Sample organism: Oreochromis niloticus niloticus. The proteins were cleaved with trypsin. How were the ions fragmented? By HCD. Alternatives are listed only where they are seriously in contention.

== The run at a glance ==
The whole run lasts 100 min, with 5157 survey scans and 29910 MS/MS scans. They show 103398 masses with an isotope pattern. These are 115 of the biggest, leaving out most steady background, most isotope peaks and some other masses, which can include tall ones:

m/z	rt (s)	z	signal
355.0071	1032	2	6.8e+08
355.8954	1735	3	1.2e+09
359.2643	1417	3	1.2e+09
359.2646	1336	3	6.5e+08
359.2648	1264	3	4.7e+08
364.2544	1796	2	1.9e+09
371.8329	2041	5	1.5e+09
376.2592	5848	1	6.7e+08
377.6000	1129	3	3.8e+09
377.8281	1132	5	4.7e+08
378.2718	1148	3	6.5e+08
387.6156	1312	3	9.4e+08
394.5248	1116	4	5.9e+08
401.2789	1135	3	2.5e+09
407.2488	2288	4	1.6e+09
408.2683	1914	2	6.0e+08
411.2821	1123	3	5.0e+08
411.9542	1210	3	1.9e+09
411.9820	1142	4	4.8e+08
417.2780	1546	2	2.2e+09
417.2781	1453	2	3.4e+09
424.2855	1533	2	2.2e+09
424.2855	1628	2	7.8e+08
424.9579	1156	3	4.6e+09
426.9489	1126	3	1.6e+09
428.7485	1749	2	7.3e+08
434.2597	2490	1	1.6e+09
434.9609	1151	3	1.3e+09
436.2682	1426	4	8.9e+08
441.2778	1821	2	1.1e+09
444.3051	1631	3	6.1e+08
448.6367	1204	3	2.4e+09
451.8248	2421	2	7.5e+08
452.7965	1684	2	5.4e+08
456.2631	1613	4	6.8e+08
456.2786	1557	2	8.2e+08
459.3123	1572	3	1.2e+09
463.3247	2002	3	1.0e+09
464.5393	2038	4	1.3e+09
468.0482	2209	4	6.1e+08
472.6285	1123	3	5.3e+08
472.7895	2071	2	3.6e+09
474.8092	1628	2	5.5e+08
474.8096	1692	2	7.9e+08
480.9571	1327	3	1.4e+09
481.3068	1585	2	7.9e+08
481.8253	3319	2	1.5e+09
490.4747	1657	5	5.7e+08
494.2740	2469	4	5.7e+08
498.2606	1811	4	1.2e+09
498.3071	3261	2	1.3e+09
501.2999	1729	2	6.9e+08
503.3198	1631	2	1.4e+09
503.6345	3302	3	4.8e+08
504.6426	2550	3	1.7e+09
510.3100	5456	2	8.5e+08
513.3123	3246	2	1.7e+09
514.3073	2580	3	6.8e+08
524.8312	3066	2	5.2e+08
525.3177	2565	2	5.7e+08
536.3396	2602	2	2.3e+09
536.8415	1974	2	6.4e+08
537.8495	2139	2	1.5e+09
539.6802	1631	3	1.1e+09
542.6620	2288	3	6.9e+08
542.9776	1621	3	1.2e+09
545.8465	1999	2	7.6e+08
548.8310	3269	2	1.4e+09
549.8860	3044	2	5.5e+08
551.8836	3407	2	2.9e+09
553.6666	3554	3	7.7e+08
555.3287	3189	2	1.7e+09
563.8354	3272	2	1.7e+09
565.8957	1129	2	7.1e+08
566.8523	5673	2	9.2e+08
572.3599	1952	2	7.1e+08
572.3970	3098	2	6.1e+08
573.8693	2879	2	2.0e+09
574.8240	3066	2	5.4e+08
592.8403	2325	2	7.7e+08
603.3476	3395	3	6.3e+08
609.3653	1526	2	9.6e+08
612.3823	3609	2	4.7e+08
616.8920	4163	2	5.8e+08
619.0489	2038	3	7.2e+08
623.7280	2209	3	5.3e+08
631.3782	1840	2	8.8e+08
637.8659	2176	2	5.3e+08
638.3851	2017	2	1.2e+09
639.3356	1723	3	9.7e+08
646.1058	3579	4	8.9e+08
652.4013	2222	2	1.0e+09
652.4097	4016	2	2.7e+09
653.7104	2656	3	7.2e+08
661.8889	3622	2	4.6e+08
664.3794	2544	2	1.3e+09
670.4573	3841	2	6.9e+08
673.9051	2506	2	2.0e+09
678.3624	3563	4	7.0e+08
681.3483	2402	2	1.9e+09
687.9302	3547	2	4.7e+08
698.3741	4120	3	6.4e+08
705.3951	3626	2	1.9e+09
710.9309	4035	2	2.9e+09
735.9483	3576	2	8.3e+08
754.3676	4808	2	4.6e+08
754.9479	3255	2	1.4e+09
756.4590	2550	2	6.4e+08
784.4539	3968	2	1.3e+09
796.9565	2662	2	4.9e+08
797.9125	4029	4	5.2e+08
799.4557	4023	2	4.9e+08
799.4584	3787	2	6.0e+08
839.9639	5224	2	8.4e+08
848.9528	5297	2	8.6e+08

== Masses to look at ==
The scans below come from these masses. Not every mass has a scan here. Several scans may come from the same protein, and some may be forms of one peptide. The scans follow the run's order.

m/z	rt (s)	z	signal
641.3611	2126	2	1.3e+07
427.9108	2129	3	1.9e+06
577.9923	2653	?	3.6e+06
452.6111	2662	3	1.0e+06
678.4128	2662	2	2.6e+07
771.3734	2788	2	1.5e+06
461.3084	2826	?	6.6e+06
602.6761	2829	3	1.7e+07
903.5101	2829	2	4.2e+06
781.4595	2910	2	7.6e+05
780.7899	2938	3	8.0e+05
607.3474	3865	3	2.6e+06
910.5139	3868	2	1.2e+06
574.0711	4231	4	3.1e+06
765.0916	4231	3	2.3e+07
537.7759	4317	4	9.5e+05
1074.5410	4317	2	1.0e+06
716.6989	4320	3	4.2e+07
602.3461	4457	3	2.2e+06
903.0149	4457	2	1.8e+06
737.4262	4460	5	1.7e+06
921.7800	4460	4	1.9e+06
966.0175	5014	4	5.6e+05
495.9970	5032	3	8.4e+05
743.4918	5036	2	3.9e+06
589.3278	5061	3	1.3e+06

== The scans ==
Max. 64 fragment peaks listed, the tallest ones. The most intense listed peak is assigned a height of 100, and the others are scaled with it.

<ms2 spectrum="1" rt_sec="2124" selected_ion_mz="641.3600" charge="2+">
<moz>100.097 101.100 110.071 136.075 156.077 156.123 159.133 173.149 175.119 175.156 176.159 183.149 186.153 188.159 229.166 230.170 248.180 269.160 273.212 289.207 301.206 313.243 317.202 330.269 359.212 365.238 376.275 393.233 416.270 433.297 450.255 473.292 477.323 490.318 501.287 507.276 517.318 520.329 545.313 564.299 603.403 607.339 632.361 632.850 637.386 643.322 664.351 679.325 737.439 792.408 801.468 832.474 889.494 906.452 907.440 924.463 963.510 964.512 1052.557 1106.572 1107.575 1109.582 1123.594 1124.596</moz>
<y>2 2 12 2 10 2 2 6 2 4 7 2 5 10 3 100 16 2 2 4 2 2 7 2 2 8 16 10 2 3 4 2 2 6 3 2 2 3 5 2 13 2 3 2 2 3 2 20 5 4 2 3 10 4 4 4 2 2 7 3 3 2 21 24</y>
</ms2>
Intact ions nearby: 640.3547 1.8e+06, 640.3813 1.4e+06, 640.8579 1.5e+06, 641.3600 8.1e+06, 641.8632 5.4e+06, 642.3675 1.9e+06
Matched peaks: Imm-Y (136.075); intact tag (230.170); a1 (365.238); y1 (376.275); b1 (393.233); b2 (450.255); y2-NH3 (473.292); y2 (490.318); b3 (507.276); b4 (564.299); y3 (603.403); precursor-H2O++ (632.361); precursor-NH3++ (632.850); b5 (679.325); b6 (792.408); y6 (832.474); y7 (889.494); b7 (906.452)
Best hit: [TMT6plex]-YGGGDLNK[TMT6plex], firm
Protein: ATP synthase peripheral stalk subunit F6, mitochondrial (ATP5PF, A0A669ELQ1)

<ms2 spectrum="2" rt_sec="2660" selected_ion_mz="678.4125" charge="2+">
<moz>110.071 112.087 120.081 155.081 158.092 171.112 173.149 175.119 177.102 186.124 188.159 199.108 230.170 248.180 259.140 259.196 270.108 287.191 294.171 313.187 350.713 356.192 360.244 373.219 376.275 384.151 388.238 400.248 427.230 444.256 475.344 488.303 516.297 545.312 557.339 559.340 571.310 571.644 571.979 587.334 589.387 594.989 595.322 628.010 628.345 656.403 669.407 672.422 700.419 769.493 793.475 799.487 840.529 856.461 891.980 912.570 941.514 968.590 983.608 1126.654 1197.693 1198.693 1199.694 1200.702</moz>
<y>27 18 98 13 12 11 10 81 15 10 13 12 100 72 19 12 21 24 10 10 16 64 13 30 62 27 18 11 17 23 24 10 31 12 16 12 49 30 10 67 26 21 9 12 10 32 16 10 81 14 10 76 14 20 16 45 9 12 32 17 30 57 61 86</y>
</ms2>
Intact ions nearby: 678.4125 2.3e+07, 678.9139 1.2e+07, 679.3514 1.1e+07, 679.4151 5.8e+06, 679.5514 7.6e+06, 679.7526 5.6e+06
Matched peaks: Imm-R-NH3 (112.087); y1-NH3 (158.092); internal PT-CO (171.112); y1 (175.119); internal PT (199.108); intact tag (230.170); y2-NH3 (259.140); a1 (259.196); b1 (287.191); internal QAL (313.187); y3-NH3 (356.192); a2 (360.244); y3 (373.219); b2 (388.238); y4-NH3 (427.230); y4 (444.256); a3 (488.303); b3 (516.297); y5 (557.339); a4 (559.340); b4 (587.334); y6 (656.403); precursor-H2O++ (669.407); a5 (672.422); b5 (700.419); y7 (769.493); b6 (799.487); y8 (840.529); b7 (912.570); y9 (968.590); b8 (983.608)
Best hit: [TMT6plex]-GTQALVLAPTR, firm
Protein: RNA helicase (eif4a1a, A0A669CT74)

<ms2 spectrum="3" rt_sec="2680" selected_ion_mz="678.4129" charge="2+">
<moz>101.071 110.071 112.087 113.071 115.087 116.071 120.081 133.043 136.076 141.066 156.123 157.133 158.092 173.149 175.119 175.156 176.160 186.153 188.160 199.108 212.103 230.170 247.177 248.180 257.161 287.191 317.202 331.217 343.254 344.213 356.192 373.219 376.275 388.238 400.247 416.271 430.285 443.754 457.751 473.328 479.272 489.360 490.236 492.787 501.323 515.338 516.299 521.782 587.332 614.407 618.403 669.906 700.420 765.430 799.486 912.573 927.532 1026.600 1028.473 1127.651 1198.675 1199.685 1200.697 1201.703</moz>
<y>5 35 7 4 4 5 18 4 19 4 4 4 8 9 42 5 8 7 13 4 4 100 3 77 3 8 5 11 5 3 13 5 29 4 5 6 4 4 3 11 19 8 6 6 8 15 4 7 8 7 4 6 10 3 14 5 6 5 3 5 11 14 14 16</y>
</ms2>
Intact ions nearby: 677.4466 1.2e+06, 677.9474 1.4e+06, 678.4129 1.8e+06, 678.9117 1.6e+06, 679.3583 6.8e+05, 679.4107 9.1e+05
The same precursor as scan 2 and at about the same time. Recurring here: scan 2's b2, b3, b4, b5, b6, b7, y1 and y3.
Matched peaks: Imm-Q (101.071); Imm-R-NH3 (112.087); y1-NH3 (158.092); y1 (175.119); intact tag (230.170); b1 (287.191); y3-NH3 (356.192); y3 (373.219); b2 (388.238); b3 (516.299); b4 (587.332); precursor-NH3++ (669.906); b5 (700.420); b6 (799.486); b7 (912.573)
Best hit: [TMT6plex]-GTQALVLAPTR, firm
Protein: RNA helicase (eif4a1a, A0A669CT74)

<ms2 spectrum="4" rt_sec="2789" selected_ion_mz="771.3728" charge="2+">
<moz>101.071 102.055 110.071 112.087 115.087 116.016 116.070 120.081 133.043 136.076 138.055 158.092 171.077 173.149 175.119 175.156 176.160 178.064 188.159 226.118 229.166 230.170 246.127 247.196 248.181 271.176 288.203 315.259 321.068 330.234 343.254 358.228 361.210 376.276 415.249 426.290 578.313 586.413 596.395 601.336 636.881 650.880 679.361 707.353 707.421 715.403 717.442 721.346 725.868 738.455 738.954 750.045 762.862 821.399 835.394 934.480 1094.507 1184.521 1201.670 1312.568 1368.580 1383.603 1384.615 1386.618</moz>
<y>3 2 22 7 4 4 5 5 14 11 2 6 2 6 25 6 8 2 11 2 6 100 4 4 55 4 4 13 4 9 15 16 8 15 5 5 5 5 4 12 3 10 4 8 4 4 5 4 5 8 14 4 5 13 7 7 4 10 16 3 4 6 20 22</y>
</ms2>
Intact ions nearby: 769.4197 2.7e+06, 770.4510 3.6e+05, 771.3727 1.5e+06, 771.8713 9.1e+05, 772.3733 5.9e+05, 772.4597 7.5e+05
Matched peaks: Imm-Q (101.071); Imm-E (102.055); Imm-R-NH3 (112.087); Imm-C(cam) (133.043); Imm-Y (136.076); y1-NH3 (158.092); y1 (175.119); intact tag (230.170); y2-NH3 (271.176); y2 (288.203); a1 (330.234); b1 (358.228); b2 (415.249); b3 (578.313); a4 (679.361); b4 (707.353); y5 (721.346); precursor-NH3++ (762.862); b5 (821.399); y6 (835.394); b6 (934.480); b7 (1094.507); y9 (1184.521)
Best hit: [TMT6plex]-QGYENLC[Carbamidomethyl]C[Carbamidomethyl]LR, firm
Protein: Protein BUD31 homolog (BUD31, A0A669F3K9)

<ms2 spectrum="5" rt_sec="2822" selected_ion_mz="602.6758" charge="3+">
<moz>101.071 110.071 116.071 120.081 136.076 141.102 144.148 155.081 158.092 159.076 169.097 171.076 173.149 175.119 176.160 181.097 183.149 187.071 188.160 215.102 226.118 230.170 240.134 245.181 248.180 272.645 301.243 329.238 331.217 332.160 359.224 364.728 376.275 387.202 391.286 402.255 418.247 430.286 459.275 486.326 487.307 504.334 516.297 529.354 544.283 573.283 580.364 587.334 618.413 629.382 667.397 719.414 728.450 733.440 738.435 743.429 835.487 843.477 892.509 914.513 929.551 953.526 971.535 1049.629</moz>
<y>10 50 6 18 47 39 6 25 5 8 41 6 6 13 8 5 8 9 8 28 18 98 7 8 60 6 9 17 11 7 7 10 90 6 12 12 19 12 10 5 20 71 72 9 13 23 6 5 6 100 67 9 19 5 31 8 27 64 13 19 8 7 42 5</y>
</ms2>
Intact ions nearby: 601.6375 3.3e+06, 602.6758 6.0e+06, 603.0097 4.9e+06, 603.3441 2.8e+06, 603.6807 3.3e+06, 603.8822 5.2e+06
Matched peaks: Imm-Q (101.071); Imm-Y (136.076); internal PA-CO (141.102); internal GP (155.081); internal DA-CO (159.076); internal PA (169.097); internal DA (187.071); internal VD (215.102); internal AGP (226.118); intact tag (230.170); b1 (331.217); internal PAY (332.160); y1 (376.275); b2 (402.255); y5++ (418.247); b3 (459.275); y2-H2O (486.326); y2-NH3 (487.307); y2 (504.334); b4 (516.297); b5 (629.382); y3 (667.397); b6 (728.450); y4 (738.435); y5 (835.487); b7 (843.477); y6 (892.509); b8 (914.513); b9-H2O (953.526); b9 (971.535)
Best hit: [TMT6plex]-TAGGIVDAGPAYQK[TMT6plex], firm
Protein: ATP synthase peripheral stalk subunit F6, mitochondrial (ATP5PF, A0A669ELQ1)

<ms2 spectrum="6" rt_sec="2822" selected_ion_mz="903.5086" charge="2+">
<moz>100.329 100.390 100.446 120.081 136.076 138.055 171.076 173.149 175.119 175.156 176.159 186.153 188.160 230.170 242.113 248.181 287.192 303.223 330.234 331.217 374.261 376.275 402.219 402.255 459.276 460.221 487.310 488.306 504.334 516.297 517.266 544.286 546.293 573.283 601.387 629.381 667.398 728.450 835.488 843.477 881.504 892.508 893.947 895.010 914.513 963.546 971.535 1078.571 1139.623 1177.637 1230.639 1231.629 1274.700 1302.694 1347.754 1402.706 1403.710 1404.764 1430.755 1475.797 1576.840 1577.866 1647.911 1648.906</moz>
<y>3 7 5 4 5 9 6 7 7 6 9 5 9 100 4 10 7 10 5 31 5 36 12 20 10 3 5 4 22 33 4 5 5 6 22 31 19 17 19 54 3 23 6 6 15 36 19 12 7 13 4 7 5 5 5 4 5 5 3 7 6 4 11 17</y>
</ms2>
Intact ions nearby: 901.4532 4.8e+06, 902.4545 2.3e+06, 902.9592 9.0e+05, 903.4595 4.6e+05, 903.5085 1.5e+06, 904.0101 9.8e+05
Same neutral mass as scan 5, at another charge and at about the same time. Recurring here: scan 5's b7, b8, b9, y1, y2, y3, y5 and y6.
Matched peaks: Imm-Y (136.076); intact tag (230.170); a1 (303.223); b1 (331.217); a2 (374.261); y1 (376.275); b2 (402.255); b3 (459.276); internal PAYQ (460.221); y2-NH3 (487.310); a4 (488.306); y2 (504.334); b4 (516.297); a5 (601.387); b5 (629.381); y3 (667.398); b6 (728.450); y5 (835.488); b7 (843.477); y6 (892.508); b8 (914.513); y7 (963.546); b9 (971.535); y8 (1078.571); b11 (1139.623); y9 (1177.637); a12 (1274.700); b12 (1302.694); y11 (1347.754); y12 (1404.764); b13 (1430.755); y13 (1475.797)
Best hit: [TMT6plex]-TAGGIVDAGPAYQK[TMT6plex], firm
Protein: ATP synthase peripheral stalk subunit F6, mitochondrial (ATP5PF, A0A669ELQ1)

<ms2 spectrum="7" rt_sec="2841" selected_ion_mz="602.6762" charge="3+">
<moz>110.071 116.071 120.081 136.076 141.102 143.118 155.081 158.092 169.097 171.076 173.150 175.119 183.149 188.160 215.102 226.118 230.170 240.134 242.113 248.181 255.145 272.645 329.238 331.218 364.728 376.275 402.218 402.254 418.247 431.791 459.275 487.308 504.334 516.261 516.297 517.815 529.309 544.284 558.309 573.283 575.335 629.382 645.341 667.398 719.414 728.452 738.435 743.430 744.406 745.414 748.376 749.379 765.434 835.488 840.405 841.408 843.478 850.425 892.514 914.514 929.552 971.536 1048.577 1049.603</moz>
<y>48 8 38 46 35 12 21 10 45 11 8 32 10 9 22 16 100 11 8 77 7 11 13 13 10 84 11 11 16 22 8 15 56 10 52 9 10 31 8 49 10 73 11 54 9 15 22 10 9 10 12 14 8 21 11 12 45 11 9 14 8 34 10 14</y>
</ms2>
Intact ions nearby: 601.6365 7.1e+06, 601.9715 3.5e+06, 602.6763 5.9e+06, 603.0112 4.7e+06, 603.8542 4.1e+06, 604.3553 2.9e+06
The same precursor as scan 5 and at about the same time. Shared peaks include that scan's b9, y1, y2, y3, y4, y5, y5++ and y6.
Matched peaks: Imm-Y (136.076); internal PA-CO (141.102); internal GP (155.081); internal PA (169.097); internal VD (215.102); internal AGP (226.118); intact tag (230.170); b1 (331.218); y1 (376.275); b2 (402.254); y5++ (418.247); b3 (459.275); y2-NH3 (487.308); y2 (504.334); b4 (516.297); b5 (629.382); y3 (667.398); b6 (728.452); y4 (738.435); y5 (835.488); b7 (843.478); y6 (892.514); b8 (914.514); b9 (971.536)
Best hit: [TMT6plex]-TAGGIVDAGPAYQK[TMT6plex], firm
Protein: ATP synthase peripheral stalk subunit F6, mitochondrial (ATP5PF, A0A669ELQ1)

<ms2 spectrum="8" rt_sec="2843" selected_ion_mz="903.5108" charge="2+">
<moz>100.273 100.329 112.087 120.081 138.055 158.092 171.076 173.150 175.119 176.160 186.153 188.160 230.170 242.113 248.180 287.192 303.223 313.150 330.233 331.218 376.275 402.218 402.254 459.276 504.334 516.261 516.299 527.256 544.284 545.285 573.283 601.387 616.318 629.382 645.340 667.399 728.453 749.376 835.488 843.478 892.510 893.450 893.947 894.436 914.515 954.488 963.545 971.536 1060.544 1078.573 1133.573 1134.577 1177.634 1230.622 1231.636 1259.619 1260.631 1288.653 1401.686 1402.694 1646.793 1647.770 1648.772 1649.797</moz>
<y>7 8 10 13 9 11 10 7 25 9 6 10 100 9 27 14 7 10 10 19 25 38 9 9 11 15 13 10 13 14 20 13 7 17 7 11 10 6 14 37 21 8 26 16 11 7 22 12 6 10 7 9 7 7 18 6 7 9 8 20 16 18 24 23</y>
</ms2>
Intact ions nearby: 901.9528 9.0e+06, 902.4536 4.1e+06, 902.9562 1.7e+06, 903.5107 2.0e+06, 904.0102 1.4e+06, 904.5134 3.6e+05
The same neutral mass as scan 7, in a different charge state and at about the same time. Recurring here: scan 7's b7, b8, b9, y1, y2, y3, y5 and y6.
Matched peaks: intact tag (230.170); a1 (303.223); b1 (331.218); y1 (376.275); b2 (402.254); b3 (459.276); y2 (504.334); b4 (516.299); a5 (601.387); b5 (629.382); y3 (667.399); b6 (728.453); y5 (835.488); b7 (843.478); y6 (892.510); b8 (914.515); y7 (963.545); b9 (971.536); y8 (1078.573); y9 (1177.634)
Best hit: [TMT6plex]-TAGGIVDAGPAYQK[TMT6plex], firm
Protein: ATP synthase peripheral stalk subunit F6, mitochondrial (ATP5PF, A0A669ELQ1)

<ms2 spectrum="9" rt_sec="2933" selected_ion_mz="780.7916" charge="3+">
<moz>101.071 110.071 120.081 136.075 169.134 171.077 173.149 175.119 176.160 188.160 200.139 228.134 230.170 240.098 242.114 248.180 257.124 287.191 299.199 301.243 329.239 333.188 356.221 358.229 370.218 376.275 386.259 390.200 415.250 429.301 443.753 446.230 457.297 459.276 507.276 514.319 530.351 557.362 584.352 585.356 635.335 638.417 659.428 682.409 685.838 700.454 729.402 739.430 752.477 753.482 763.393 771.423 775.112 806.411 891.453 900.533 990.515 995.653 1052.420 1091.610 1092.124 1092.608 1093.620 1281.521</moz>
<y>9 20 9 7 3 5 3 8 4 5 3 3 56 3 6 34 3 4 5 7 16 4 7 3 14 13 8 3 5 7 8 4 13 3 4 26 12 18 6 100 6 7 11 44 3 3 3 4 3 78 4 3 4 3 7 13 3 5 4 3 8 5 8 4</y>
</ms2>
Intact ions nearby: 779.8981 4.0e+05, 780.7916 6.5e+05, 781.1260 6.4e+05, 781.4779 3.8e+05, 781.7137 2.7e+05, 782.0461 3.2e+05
Matched peaks: Imm-Q (101.071); Imm-Y (136.075); intact tag (230.170); b1 (287.191); y1 (376.275); b3 (507.276); y3 (530.351); b4 (635.335); b5 (763.393); precursor-NH3+++ (775.112); b6 (891.453); b7 (990.515); y7 (995.653)
Best hit: [TMT6plex]-GGYQQQVQLNPVIRPGK[TMT6plex], good
Protein: Microfibril associated protein 2 (MFAP2, A0A669BDZ3)

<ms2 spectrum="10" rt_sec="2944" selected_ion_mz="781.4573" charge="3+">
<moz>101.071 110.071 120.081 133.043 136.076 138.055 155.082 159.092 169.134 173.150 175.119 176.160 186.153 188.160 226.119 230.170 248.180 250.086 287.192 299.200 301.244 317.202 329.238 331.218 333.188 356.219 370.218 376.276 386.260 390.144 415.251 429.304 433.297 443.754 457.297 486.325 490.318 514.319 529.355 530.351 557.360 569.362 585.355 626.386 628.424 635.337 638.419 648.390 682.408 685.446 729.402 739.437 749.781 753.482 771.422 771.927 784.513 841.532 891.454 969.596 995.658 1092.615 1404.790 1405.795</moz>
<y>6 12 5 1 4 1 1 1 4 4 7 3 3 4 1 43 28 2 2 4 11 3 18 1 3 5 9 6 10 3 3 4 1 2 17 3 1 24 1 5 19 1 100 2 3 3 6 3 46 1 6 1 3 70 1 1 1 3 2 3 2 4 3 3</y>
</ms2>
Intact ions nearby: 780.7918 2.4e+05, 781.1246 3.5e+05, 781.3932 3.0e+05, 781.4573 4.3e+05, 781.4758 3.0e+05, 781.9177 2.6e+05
Matched peaks: Imm-Q (101.071); Imm-Y (136.076); intact tag (230.170); b1 (287.192); y1 (376.276); y2 (433.297); y3 (530.351); b4 (635.337); b6 (891.454); y7 (995.658)
Best hit: [TMT6plex]-GGYQQQVQLNPVIRPGK[TMT6plex] selected as M+2, good
Protein: Microfibril associated protein 2 (MFAP2, A0A669BDZ3)

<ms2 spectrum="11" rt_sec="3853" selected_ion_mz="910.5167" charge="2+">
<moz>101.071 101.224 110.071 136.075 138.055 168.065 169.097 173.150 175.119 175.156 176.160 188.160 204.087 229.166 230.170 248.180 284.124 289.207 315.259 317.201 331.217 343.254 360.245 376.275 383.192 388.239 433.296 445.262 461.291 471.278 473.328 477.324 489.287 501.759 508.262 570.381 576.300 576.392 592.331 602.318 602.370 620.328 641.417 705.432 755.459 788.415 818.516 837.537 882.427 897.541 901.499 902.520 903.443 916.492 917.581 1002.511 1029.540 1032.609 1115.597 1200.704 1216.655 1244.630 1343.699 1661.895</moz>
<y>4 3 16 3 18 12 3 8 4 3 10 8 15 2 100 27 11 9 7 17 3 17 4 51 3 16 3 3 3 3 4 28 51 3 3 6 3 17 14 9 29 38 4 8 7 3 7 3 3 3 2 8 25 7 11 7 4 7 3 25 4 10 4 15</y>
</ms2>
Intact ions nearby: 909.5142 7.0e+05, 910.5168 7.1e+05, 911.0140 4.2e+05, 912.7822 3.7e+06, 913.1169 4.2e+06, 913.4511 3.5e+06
Matched peaks: internal PA (169.097); intact tag (230.170); internal PAD (284.124); a1 (289.207); b1 (317.201); a2 (360.245); y1 (376.275); internal PADV (383.192); b2 (388.239); a3 (461.291); b3-H2O (471.278); y2 (477.324); b3 (489.287); y3 (576.392); a4 (592.331); b4-H2O (602.318); b4 (620.328); y4 (705.432); b6 (788.415); y5 (818.516); b7 (903.443); y6 (917.581); b8 (1002.511); y7 (1032.609); b9 (1115.597); y9 (1200.704); b10 (1244.630); b11 (1343.699)
Best hit: [TMT6plex]-SATMPADVLEVTK[TMT6plex], firm
Protein: RNA helicase (eif4a1a, A0A669CT74)

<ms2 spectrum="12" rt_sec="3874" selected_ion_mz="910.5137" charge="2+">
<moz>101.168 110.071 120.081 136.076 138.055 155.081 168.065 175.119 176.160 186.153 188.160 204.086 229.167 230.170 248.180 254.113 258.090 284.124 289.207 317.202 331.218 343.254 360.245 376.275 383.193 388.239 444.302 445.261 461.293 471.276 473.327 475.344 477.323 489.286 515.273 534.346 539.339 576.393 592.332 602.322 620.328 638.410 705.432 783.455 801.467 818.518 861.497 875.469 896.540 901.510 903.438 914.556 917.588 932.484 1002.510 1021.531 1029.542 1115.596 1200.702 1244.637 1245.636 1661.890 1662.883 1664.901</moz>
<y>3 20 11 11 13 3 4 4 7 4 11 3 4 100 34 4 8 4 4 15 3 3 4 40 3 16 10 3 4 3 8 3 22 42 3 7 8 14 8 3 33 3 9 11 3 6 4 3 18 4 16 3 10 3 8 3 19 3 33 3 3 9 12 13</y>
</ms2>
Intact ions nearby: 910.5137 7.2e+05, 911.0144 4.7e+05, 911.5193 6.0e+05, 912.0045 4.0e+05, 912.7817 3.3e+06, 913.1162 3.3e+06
Same precursor as scan 11 and at about the same time. The peaks in common include that scan's b10, y1, y2, y3, y4, y5, y6 and y9.
Matched peaks: intact tag (230.170); internal PAD (284.124); a1 (289.207); b1 (317.202); a2 (360.245); y1 (376.275); internal PADV (383.193); b2 (388.239); a3 (461.293); b3-H2O (471.276); y2 (477.323); b3 (489.286); y3 (576.393); a4 (592.332); b4-H2O (602.322); b4 (620.328); y4 (705.432); y5 (818.518); precursor-H2O++ (901.510); b7 (903.438); y6 (917.588); b8 (1002.510); b9 (1115.596); y9 (1200.702); b10 (1244.637); b10 iso1 (1245.636)
Best hit: [TMT6plex]-SATMPADVLEVTK[TMT6plex], firm
Protein: RNA helicase (eif4a1a, A0A669CT74)

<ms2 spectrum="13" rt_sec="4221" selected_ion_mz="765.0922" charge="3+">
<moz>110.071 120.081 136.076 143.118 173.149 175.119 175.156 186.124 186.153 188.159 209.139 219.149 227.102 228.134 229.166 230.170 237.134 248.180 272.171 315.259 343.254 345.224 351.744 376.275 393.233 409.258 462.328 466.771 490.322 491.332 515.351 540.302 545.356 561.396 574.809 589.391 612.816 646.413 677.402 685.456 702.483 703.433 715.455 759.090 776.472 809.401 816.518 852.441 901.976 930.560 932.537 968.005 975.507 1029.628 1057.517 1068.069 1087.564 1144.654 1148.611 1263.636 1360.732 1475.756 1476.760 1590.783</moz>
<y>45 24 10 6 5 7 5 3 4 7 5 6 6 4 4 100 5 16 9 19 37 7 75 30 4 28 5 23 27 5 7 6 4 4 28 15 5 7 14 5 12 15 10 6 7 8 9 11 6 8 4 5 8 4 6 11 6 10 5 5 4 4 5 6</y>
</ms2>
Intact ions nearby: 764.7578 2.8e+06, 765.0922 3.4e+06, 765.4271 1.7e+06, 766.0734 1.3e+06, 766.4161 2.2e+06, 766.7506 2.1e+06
Matched peaks: Imm-F (120.081); internal LN (228.134); intact tag (230.170); a1 (315.259); b1 (343.254); y4++ (351.744); y1 (376.275); y5++ (409.258); a2 (462.328); y6++ (466.771); b2 (490.322); y2-NH3 (515.351); a3 (561.396); y8++ (574.809); b3 (589.391); b4 (646.413); y4-NH3 (685.456); y4 (702.483); b5 (703.433); b6 (816.518); y14++ (852.441); y15++ (901.976); b7 (930.560); y6 (932.537); y16++ (975.507); b8 (1029.628); b9 (1144.654); y8 (1148.611); y9 (1263.636); b11 (1360.732); b12 (1475.756); y11 (1476.760); b13 (1590.783)
Best hit: [TMT6plex]-LFVGGLNVDTDDDGLRK[TMT6plex] selected as M+1, firm
Protein: Heterogeneous nuclear ribonucleoprotein A0b (LOC100695023, A0A669CDA0)

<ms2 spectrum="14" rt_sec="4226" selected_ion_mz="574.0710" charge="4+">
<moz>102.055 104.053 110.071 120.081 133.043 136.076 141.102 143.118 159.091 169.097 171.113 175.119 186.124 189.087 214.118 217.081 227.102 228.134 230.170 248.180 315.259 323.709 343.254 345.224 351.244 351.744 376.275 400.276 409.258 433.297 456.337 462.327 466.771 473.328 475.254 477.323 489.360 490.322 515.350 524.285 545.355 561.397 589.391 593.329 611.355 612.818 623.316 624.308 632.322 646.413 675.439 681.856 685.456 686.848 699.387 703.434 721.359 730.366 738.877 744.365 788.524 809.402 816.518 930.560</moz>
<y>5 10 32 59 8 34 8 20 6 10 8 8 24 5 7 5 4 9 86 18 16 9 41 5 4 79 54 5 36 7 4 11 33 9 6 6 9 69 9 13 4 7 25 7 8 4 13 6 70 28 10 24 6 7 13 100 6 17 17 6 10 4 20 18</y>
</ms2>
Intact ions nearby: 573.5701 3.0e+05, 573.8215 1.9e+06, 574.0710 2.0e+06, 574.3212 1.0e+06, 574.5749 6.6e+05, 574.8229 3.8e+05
Matched peaks: Imm-F (120.081); internal GL-CO (143.118); internal GL (171.113); internal NV-CO (186.124); internal DT-CO (189.087); internal NV (214.118); internal DT (217.081); internal LN (228.134); intact tag (230.170); a1 (315.259); b1 (343.254); y4++ (351.744); y1 (376.275); y5++ (409.258); a2 (462.327); y6++ (466.771); b2 (490.322); y2-NH3 (515.350); y7++ (524.285); a3 (561.397); b3 (589.391); y9-H2O++ (623.316); y9++ (632.322); b4 (646.413); a5 (675.439); y10++ (681.856); y4-NH3 (685.456); b5 (703.434); y11-NH3++ (730.366); y11++ (738.877); a6 (788.524); b6 (816.518); b7 (930.560)
Best hit: [TMT6plex]-LFVGGLNVDTDDDGLRK[TMT6plex] selected as M+1, firm
Protein: Heterogeneous nuclear ribonucleoprotein A0b (LOC100695023, A0A669CDA0)

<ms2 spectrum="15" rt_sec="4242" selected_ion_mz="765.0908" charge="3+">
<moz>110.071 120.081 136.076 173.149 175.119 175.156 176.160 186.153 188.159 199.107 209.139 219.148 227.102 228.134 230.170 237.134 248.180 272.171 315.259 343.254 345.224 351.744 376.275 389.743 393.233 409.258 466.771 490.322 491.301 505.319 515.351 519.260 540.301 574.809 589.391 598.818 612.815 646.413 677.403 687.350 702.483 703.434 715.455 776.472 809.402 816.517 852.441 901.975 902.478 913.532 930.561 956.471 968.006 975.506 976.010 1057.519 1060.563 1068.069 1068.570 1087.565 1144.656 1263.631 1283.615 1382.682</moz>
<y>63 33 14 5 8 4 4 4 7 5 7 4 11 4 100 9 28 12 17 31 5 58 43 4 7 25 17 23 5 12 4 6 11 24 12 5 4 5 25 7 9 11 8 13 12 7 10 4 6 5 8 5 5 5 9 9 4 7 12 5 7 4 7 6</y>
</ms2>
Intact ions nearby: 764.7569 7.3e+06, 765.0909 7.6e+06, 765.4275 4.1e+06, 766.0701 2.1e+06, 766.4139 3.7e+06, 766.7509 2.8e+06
Matched peaks: Imm-F (120.081); internal LN (228.134); intact tag (230.170); a1 (315.259); b1 (343.254); y4++ (351.744); y1 (376.275); y5++ (409.258); y6++ (466.771); b2 (490.322); y2-NH3 (515.351); y8++ (574.809); b3 (589.391); b4 (646.413); y4 (702.483); b5 (703.434); b6 (816.517); y14++ (852.441); y15++ (901.975); y15++ iso1 (902.478); b7-NH3 (913.532); b7 (930.561); y16++ (975.506); y16++ iso1 (976.010); b9 (1144.656); y9 (1263.631)
Best hit: [TMT6plex]-LFVGGLNVDTDDDGLRK[TMT6plex] selected as M+1, firm
Protein: Heterogeneous nuclear ribonucleoprotein A0b (LOC100695023, A0A669CDA0)

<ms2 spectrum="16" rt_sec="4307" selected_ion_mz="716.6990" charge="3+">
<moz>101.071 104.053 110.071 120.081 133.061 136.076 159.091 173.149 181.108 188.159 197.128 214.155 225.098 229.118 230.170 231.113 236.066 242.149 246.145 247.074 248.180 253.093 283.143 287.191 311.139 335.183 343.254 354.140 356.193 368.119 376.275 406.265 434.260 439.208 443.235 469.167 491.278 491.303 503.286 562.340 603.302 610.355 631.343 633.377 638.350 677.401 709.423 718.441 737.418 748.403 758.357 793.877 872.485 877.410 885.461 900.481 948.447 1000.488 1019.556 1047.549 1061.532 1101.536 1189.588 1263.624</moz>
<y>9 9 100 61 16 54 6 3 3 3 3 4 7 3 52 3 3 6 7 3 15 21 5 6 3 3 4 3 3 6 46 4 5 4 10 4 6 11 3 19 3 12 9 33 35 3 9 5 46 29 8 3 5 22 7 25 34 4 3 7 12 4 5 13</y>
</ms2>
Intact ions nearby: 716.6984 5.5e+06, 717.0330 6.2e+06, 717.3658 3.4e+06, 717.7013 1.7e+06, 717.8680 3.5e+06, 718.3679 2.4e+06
Matched peaks: Imm-H (110.071); Imm-F (120.081); Imm-Y (136.076); internal DH-CO (225.098); intact tag (230.170); internal DH (253.093); internal YF-CO (283.143); b1 (287.191); internal YF (311.139); internal TDH (354.140); internal DHD (368.119); y1 (376.275); a2 (406.265); b2 (434.260); y6++ (443.235); internal TDHD (469.167); b3 (491.278); y2 (491.303); y3 (562.340); a4 (610.355); y4 (633.377); b4 (638.350); a5 (709.423); b5 (737.418); y5 (748.403); b11++ (758.357); b12++ (793.877); a6 (872.485); y6 (885.461); b6 (900.481); y7 (1000.488); a7 (1019.556); b7 (1047.549); y8 (1101.536); b9 (1263.624)
Best hit: [TMT6plex]-GFGFVYFTDHDAADK[TMT6plex], firm
Protein: Heterogeneous nuclear ribonucleoprotein A0b (LOC100695023, A0A669CDA0)

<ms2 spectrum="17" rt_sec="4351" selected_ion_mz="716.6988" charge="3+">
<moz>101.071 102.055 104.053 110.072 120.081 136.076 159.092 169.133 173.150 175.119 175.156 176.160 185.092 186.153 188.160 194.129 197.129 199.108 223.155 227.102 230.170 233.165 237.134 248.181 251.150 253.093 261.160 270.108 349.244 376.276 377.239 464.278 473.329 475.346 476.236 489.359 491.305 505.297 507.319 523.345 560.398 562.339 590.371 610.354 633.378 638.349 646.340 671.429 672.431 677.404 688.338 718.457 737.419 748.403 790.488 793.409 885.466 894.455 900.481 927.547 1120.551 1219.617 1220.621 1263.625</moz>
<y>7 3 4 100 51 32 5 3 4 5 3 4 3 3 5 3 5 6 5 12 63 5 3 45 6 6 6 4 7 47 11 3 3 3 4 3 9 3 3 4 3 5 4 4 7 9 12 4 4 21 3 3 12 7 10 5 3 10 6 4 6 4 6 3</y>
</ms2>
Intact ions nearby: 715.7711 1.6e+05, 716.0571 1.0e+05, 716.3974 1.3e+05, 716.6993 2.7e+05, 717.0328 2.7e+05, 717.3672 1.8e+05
Same precursor as scan 16. Shared peaks include that scan's b6, b9, y1, y2, y3, y4, y5 and y6.
Matched peaks: Imm-H (110.072); Imm-F (120.081); Imm-Y (136.076); intact tag (230.170); internal DH (253.093); y1 (376.276); y2 (491.305); y3 (562.339); a4 (610.354); y4 (633.378); b4 (638.349); b5 (737.419); y5 (748.403); y6 (885.466); b6 (900.481); b9 (1263.625)
Best hit: [TMT6plex]-GFGFVYFTDHDAADK[TMT6plex], firm
Protein: Heterogeneous nuclear ribonucleoprotein A0b (LOC100695023, A0A669CDA0)

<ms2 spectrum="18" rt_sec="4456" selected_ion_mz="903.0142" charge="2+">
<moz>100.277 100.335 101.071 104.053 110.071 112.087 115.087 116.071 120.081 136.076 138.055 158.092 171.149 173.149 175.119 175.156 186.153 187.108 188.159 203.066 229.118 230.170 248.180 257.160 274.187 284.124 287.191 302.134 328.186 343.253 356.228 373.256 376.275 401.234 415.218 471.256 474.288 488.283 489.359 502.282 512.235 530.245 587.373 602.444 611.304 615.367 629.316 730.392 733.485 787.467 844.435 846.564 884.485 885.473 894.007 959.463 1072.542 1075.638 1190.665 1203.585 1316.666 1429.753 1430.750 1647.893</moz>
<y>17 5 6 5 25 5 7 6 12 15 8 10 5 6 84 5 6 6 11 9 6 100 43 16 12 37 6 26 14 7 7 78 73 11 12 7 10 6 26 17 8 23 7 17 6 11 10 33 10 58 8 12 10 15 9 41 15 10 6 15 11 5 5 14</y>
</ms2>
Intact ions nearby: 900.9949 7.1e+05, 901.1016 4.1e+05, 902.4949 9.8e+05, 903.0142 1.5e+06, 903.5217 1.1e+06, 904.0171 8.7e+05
Matched peaks: Imm-M (104.053); intact tag (230.170); b1 (287.191); y1 (376.275); b2 (401.234); a3 (474.288); y2 (489.359); b3 (502.282); a4 (587.373); y3 (602.444); b4 (615.367); b5 (730.392); y4 (733.485); b6 (844.435); y5 (846.564); precursor-H2O++ (894.007); b7 (959.463); b8 (1072.542); y7 (1075.638); y8 (1190.665); b9 (1203.585); b10 (1316.666); b11 (1429.753); b11 iso1 (1430.750)
Best hit: [TMT6plex]-GNTLDNDIMLIK[TMT6plex], firm
Protein: Trypsin (P00761, Sus scrofa), a common contaminant

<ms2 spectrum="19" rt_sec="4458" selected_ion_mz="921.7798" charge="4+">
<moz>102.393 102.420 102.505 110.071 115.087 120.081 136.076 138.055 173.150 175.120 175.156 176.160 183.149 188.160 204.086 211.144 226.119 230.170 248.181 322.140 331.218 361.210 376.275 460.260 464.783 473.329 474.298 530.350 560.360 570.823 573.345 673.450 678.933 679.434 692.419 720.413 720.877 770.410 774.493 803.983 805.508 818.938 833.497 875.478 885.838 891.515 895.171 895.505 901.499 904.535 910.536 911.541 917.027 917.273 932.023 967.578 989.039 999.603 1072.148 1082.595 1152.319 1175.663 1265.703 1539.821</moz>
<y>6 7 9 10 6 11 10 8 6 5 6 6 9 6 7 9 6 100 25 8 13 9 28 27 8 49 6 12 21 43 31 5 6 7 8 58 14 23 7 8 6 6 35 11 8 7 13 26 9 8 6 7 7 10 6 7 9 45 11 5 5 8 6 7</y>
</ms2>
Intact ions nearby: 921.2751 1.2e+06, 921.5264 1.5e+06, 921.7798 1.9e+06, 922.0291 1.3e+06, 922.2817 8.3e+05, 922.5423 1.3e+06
Matched peaks: Imm-Y (136.076); internal PI-CO (183.149); internal PI (211.144); internal PQ (226.119); intact tag (230.170); b1 (361.210); y1 (376.275); b7++ (464.783); y2 (473.329); b2 (474.298); y3 (560.360); b9++ (570.823); y4 (673.450); y8++ (678.933); y8++ iso1 (679.434); b13++ (720.877); b14++ (770.410); y5 (774.493); y10++ (803.983); b15++ (818.938); b16++ (875.478); b22+++ (895.171); b22+++ iso1 (895.505); y12++ (910.536); b7-NH3 (911.541); precursor-NH3++++ (917.027); precursor-NH3++++ iso1 (917.273); b17++ (932.023); b18++ (989.039); y7 (999.603); y15++ (1072.148); b14 (1539.821)
Best hit: [TMT6plex]-MLAGGLRPDGGGEVPILNVSYK[TMT6plex]PQTISPK[TMT6plex] selected as M+2, firm
Protein: ATP-binding cassette sub-family E member 1 (ABCE1, A0A669BAK0)

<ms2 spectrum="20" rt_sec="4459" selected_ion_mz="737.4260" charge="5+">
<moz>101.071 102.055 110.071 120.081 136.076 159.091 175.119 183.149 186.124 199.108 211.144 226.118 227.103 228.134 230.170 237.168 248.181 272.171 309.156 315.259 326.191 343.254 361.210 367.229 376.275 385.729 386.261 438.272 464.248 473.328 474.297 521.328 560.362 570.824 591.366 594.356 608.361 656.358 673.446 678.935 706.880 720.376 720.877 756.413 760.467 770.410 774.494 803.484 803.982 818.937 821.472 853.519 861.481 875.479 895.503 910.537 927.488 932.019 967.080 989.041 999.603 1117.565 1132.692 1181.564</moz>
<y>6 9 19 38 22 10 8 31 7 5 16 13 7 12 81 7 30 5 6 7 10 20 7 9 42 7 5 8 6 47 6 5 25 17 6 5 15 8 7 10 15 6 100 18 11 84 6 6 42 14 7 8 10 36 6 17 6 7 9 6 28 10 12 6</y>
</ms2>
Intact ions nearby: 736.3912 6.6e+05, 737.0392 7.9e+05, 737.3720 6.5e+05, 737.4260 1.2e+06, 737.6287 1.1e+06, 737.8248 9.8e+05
Matched peaks: Imm-Q (101.071); Imm-E (102.055); Imm-Y (136.076); internal PI-CO (183.149); internal PI (211.144); internal PQ (226.118); internal LN (228.134); intact tag (230.170); y2++ (237.168); y3-NH3++ (272.171); b1 (361.210); y1 (376.275); internal PILN (438.272); y2 (473.328); b2 (474.297); internal YK[TMT6plex] (521.328); y3 (560.362); b9++ (570.824); internal SYK[TMT6plex] (608.361); b12++ (656.358); y4 (673.446); y8++ (678.935); b13++ (720.877); y9++ (760.467); b14++ (770.410); y5 (774.494); y10++ (803.982); b15++ (818.937); y11++ (853.519); b16++ (875.479); y12++ (910.537); b17++ (932.019); y13++ (967.080); b18++ (989.041); y7 (999.603)
Best hit: [TMT6plex]-MLAGGLRPDGGGEVPILNVSYK[TMT6plex]PQTISPK[TMT6plex] selected as M+1, firm
Protein: ATP-binding cassette sub-family E member 1 (ABCE1, A0A669BAK0)

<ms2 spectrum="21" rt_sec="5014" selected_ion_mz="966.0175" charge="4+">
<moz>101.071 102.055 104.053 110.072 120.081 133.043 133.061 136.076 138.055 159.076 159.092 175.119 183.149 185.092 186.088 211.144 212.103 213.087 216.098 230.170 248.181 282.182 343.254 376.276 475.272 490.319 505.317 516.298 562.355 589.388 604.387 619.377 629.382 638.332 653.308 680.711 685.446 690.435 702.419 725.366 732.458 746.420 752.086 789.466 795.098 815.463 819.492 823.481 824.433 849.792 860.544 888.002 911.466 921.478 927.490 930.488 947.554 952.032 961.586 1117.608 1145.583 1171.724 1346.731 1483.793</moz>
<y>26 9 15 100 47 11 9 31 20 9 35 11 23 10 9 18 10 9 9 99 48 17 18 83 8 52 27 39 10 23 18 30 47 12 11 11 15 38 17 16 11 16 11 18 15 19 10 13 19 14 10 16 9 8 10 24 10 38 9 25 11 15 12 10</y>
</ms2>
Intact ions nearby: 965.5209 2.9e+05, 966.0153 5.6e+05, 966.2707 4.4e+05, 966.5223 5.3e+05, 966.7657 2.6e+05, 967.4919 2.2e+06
Matched peaks: Imm-Q (101.071); Imm-E (102.055); Imm-H (110.072); Imm-F (120.081); Imm-Y (136.076); intact tag (230.170); b1 (343.254); y1 (376.276); b2 (490.319); y2 (505.317); b3 (589.388); y3 (604.387); b14+++ (680.711); b9++ (702.419); b16+++ (752.086); y5 (789.466); b17+++ (795.098); b11++ (823.481); b12++ (888.002); b20+++ (927.490); b13++ (952.032)
Best hit: [TMT6plex]-IFVGGLK[TMT6plex]DDIEEQHLTEYFSQYGQVEK[TMT6plex] selected as M+1, firm
Protein: Heterogeneous nuclear ribonucleoprotein A0b (LOC100695023, A0A669CDA0)

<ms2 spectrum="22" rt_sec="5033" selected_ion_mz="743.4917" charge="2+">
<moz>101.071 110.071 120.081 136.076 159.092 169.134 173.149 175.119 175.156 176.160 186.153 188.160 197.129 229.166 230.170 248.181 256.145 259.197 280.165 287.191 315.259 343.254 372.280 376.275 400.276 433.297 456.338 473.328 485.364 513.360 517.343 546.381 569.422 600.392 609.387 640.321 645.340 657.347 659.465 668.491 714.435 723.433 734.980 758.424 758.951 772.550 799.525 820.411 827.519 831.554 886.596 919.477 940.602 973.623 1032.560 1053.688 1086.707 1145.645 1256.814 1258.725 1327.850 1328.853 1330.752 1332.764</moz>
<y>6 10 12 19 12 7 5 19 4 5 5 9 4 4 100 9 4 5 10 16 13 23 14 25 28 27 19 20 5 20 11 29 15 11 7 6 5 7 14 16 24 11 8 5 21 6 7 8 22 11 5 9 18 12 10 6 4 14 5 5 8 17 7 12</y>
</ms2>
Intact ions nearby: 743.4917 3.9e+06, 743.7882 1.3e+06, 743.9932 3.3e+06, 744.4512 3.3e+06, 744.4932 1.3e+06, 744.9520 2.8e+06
Matched peaks: intact tag (230.170); a1 (259.197); b1 (287.191); a2 (372.280); y1 (376.275); b2 (400.276); y2 (433.297); a3 (485.364); b3 (513.360); y3 (546.381); b4 (600.392); y4 (659.465); b5 (714.435); precursor-NH3++ (734.980); y5 (772.550); a6 (799.525); b6 (827.519); y6 (886.596); b7 (940.602); y7 (973.623); b8 (1053.688); y8 (1086.707)
Best hit: [TMT6plex]-GLLSNLILGK[TMT6plex], firm
Protein: Galactosidase, beta 1-like (GLB1L, I3JR44)

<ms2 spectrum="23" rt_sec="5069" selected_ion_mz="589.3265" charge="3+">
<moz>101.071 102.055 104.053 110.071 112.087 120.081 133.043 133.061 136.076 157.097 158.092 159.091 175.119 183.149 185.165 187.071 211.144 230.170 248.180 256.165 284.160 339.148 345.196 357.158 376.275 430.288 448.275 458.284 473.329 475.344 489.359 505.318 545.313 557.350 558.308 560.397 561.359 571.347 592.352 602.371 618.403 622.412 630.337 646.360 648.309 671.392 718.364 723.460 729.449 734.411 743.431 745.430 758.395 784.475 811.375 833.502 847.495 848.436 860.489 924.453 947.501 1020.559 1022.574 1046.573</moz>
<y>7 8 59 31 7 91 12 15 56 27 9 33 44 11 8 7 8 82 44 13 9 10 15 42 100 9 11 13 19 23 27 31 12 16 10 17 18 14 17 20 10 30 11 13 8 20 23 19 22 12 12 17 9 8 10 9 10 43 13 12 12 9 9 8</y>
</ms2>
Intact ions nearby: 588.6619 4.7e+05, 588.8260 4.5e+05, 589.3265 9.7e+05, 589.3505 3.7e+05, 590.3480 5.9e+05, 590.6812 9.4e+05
Matched peaks: Imm-E (102.055); Imm-M (104.053); intact tag (230.170); y1 (376.275); a2 (430.288); b2 (458.284); y2 (505.318); y3 (618.403); b4 (718.364)
Best hit: [TMT6plex]-VEMEIANMLEK[TMT6plex] selected as M+1, firm
Protein: Tropomodulin 1 (TMOD1, A0A669BH66)

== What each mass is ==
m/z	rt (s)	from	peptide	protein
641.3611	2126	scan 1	[TMT6plex]-YGGGDLNK[TMT6plex]	ATP5PF
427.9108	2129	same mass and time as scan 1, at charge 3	[TMT6plex]-YGGGDLNK[TMT6plex]	ATP5PF
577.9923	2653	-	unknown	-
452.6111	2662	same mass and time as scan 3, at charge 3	[TMT6plex]-GTQALVLAPTR	eif4a1a
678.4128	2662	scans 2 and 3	[TMT6plex]-GTQALVLAPTR	eif4a1a
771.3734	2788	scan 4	[TMT6plex]-QGYENLC[Carbamidomethyl]C[Carbamidomethyl]LR	BUD31
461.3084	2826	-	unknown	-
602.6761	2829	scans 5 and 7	[TMT6plex]-TAGGIVDAGPAYQK[TMT6plex]	ATP5PF
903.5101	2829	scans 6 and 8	[TMT6plex]-TAGGIVDAGPAYQK[TMT6plex]	ATP5PF
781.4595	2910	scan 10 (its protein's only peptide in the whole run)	[TMT6plex]-GGYQQQVQLNPVIRPGK[TMT6plex] selected as M+2	MFAP2 (rests on one peptide)
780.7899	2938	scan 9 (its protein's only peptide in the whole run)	[TMT6plex]-GGYQQQVQLNPVIRPGK[TMT6plex]	MFAP2 (rests on one peptide)
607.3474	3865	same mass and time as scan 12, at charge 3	[TMT6plex]-SATMPADVLEVTK[TMT6plex]	eif4a1a
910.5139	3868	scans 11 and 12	[TMT6plex]-SATMPADVLEVTK[TMT6plex]	eif4a1a
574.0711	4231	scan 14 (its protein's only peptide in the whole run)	[TMT6plex]-LFVGGLNVDTDDDGLRK[TMT6plex] selected as M+1	Heterogeneous nuclear ribonucleoprotein A0b (A0A669CDA0) (rests on one peptide)
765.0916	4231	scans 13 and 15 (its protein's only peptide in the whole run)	[TMT6plex]-LFVGGLNVDTDDDGLRK[TMT6plex] selected as M+1	Heterogeneous nuclear ribonucleoprotein A0b (A0A669CDA0) (rests on one peptide)
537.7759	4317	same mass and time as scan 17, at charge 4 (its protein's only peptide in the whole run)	[TMT6plex]-GFGFVYFTDHDAADK[TMT6plex]	Heterogeneous nuclear ribonucleoprotein A0b (A0A669CDA0) (rests on one peptide)
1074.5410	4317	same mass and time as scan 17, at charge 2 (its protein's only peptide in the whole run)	[TMT6plex]-GFGFVYFTDHDAADK[TMT6plex]	Heterogeneous nuclear ribonucleoprotein A0b (A0A669CDA0) (rests on one peptide)
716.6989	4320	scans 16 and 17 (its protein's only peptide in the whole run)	[TMT6plex]-GFGFVYFTDHDAADK[TMT6plex]	Heterogeneous nuclear ribonucleoprotein A0b (A0A669CDA0) (rests on one peptide)
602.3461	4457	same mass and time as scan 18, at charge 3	[TMT6plex]-GNTLDNDIMLIK[TMT6plex]	Trypsin (P00761) of Sus scrofa, a contaminant
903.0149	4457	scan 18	[TMT6plex]-GNTLDNDIMLIK[TMT6plex]	Trypsin (P00761) of Sus scrofa, a contaminant
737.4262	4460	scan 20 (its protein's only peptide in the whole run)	[TMT6plex]-MLAGGLRPDGGGEVPILNVSYK[TMT6plex]PQTISPK[TMT6plex] selected as M+1	ABCE1 (rests on one peptide)
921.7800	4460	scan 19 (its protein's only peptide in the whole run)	[TMT6plex]-MLAGGLRPDGGGEVPILNVSYK[TMT6plex]PQTISPK[TMT6plex] selected as M+2	ABCE1 (rests on one peptide)
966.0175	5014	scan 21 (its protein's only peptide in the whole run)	[TMT6plex]-IFVGGLK[TMT6plex]DDIEEQHLTEYFSQYGQVEK[TMT6plex] selected as M+1	Heterogeneous nuclear ribonucleoprotein A0b (A0A669CDA0) (rests on one peptide)
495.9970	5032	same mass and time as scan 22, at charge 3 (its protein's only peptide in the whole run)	[TMT6plex]-GLLSNLILGK[TMT6plex]	GLB1L (rests on one peptide)
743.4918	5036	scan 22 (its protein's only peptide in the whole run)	[TMT6plex]-GLLSNLILGK[TMT6plex]	GLB1L (rests on one peptide)
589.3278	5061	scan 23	[TMT6plex]-VEMEIANMLEK[TMT6plex] selected as M+1	TMOD1

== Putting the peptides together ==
- Scans 1, 5, 6, 7 and 8: 2 peptides of ATP synthase peripheral stalk subunit F6, mitochondrial (ATP5PF, A0A669ELQ1). These scans cover residues 91-104 and 117-124 of its 140 residues.
- Scans 2, 3, 11 and 12: 2 peptides of RNA helicase (eif4a1a, A0A669CT74). These scans cover residues 115-125 and 228-240 of its 421 residues.
- Scans 13, 14, 15, 16, 17 and 21: 3 peptides of Heterogeneous nuclear ribonucleoprotein A0b (LOC100695023, A0A669CDA0). These scans cover residues 8-24, 99-125 and 139-153 of its 302 residues.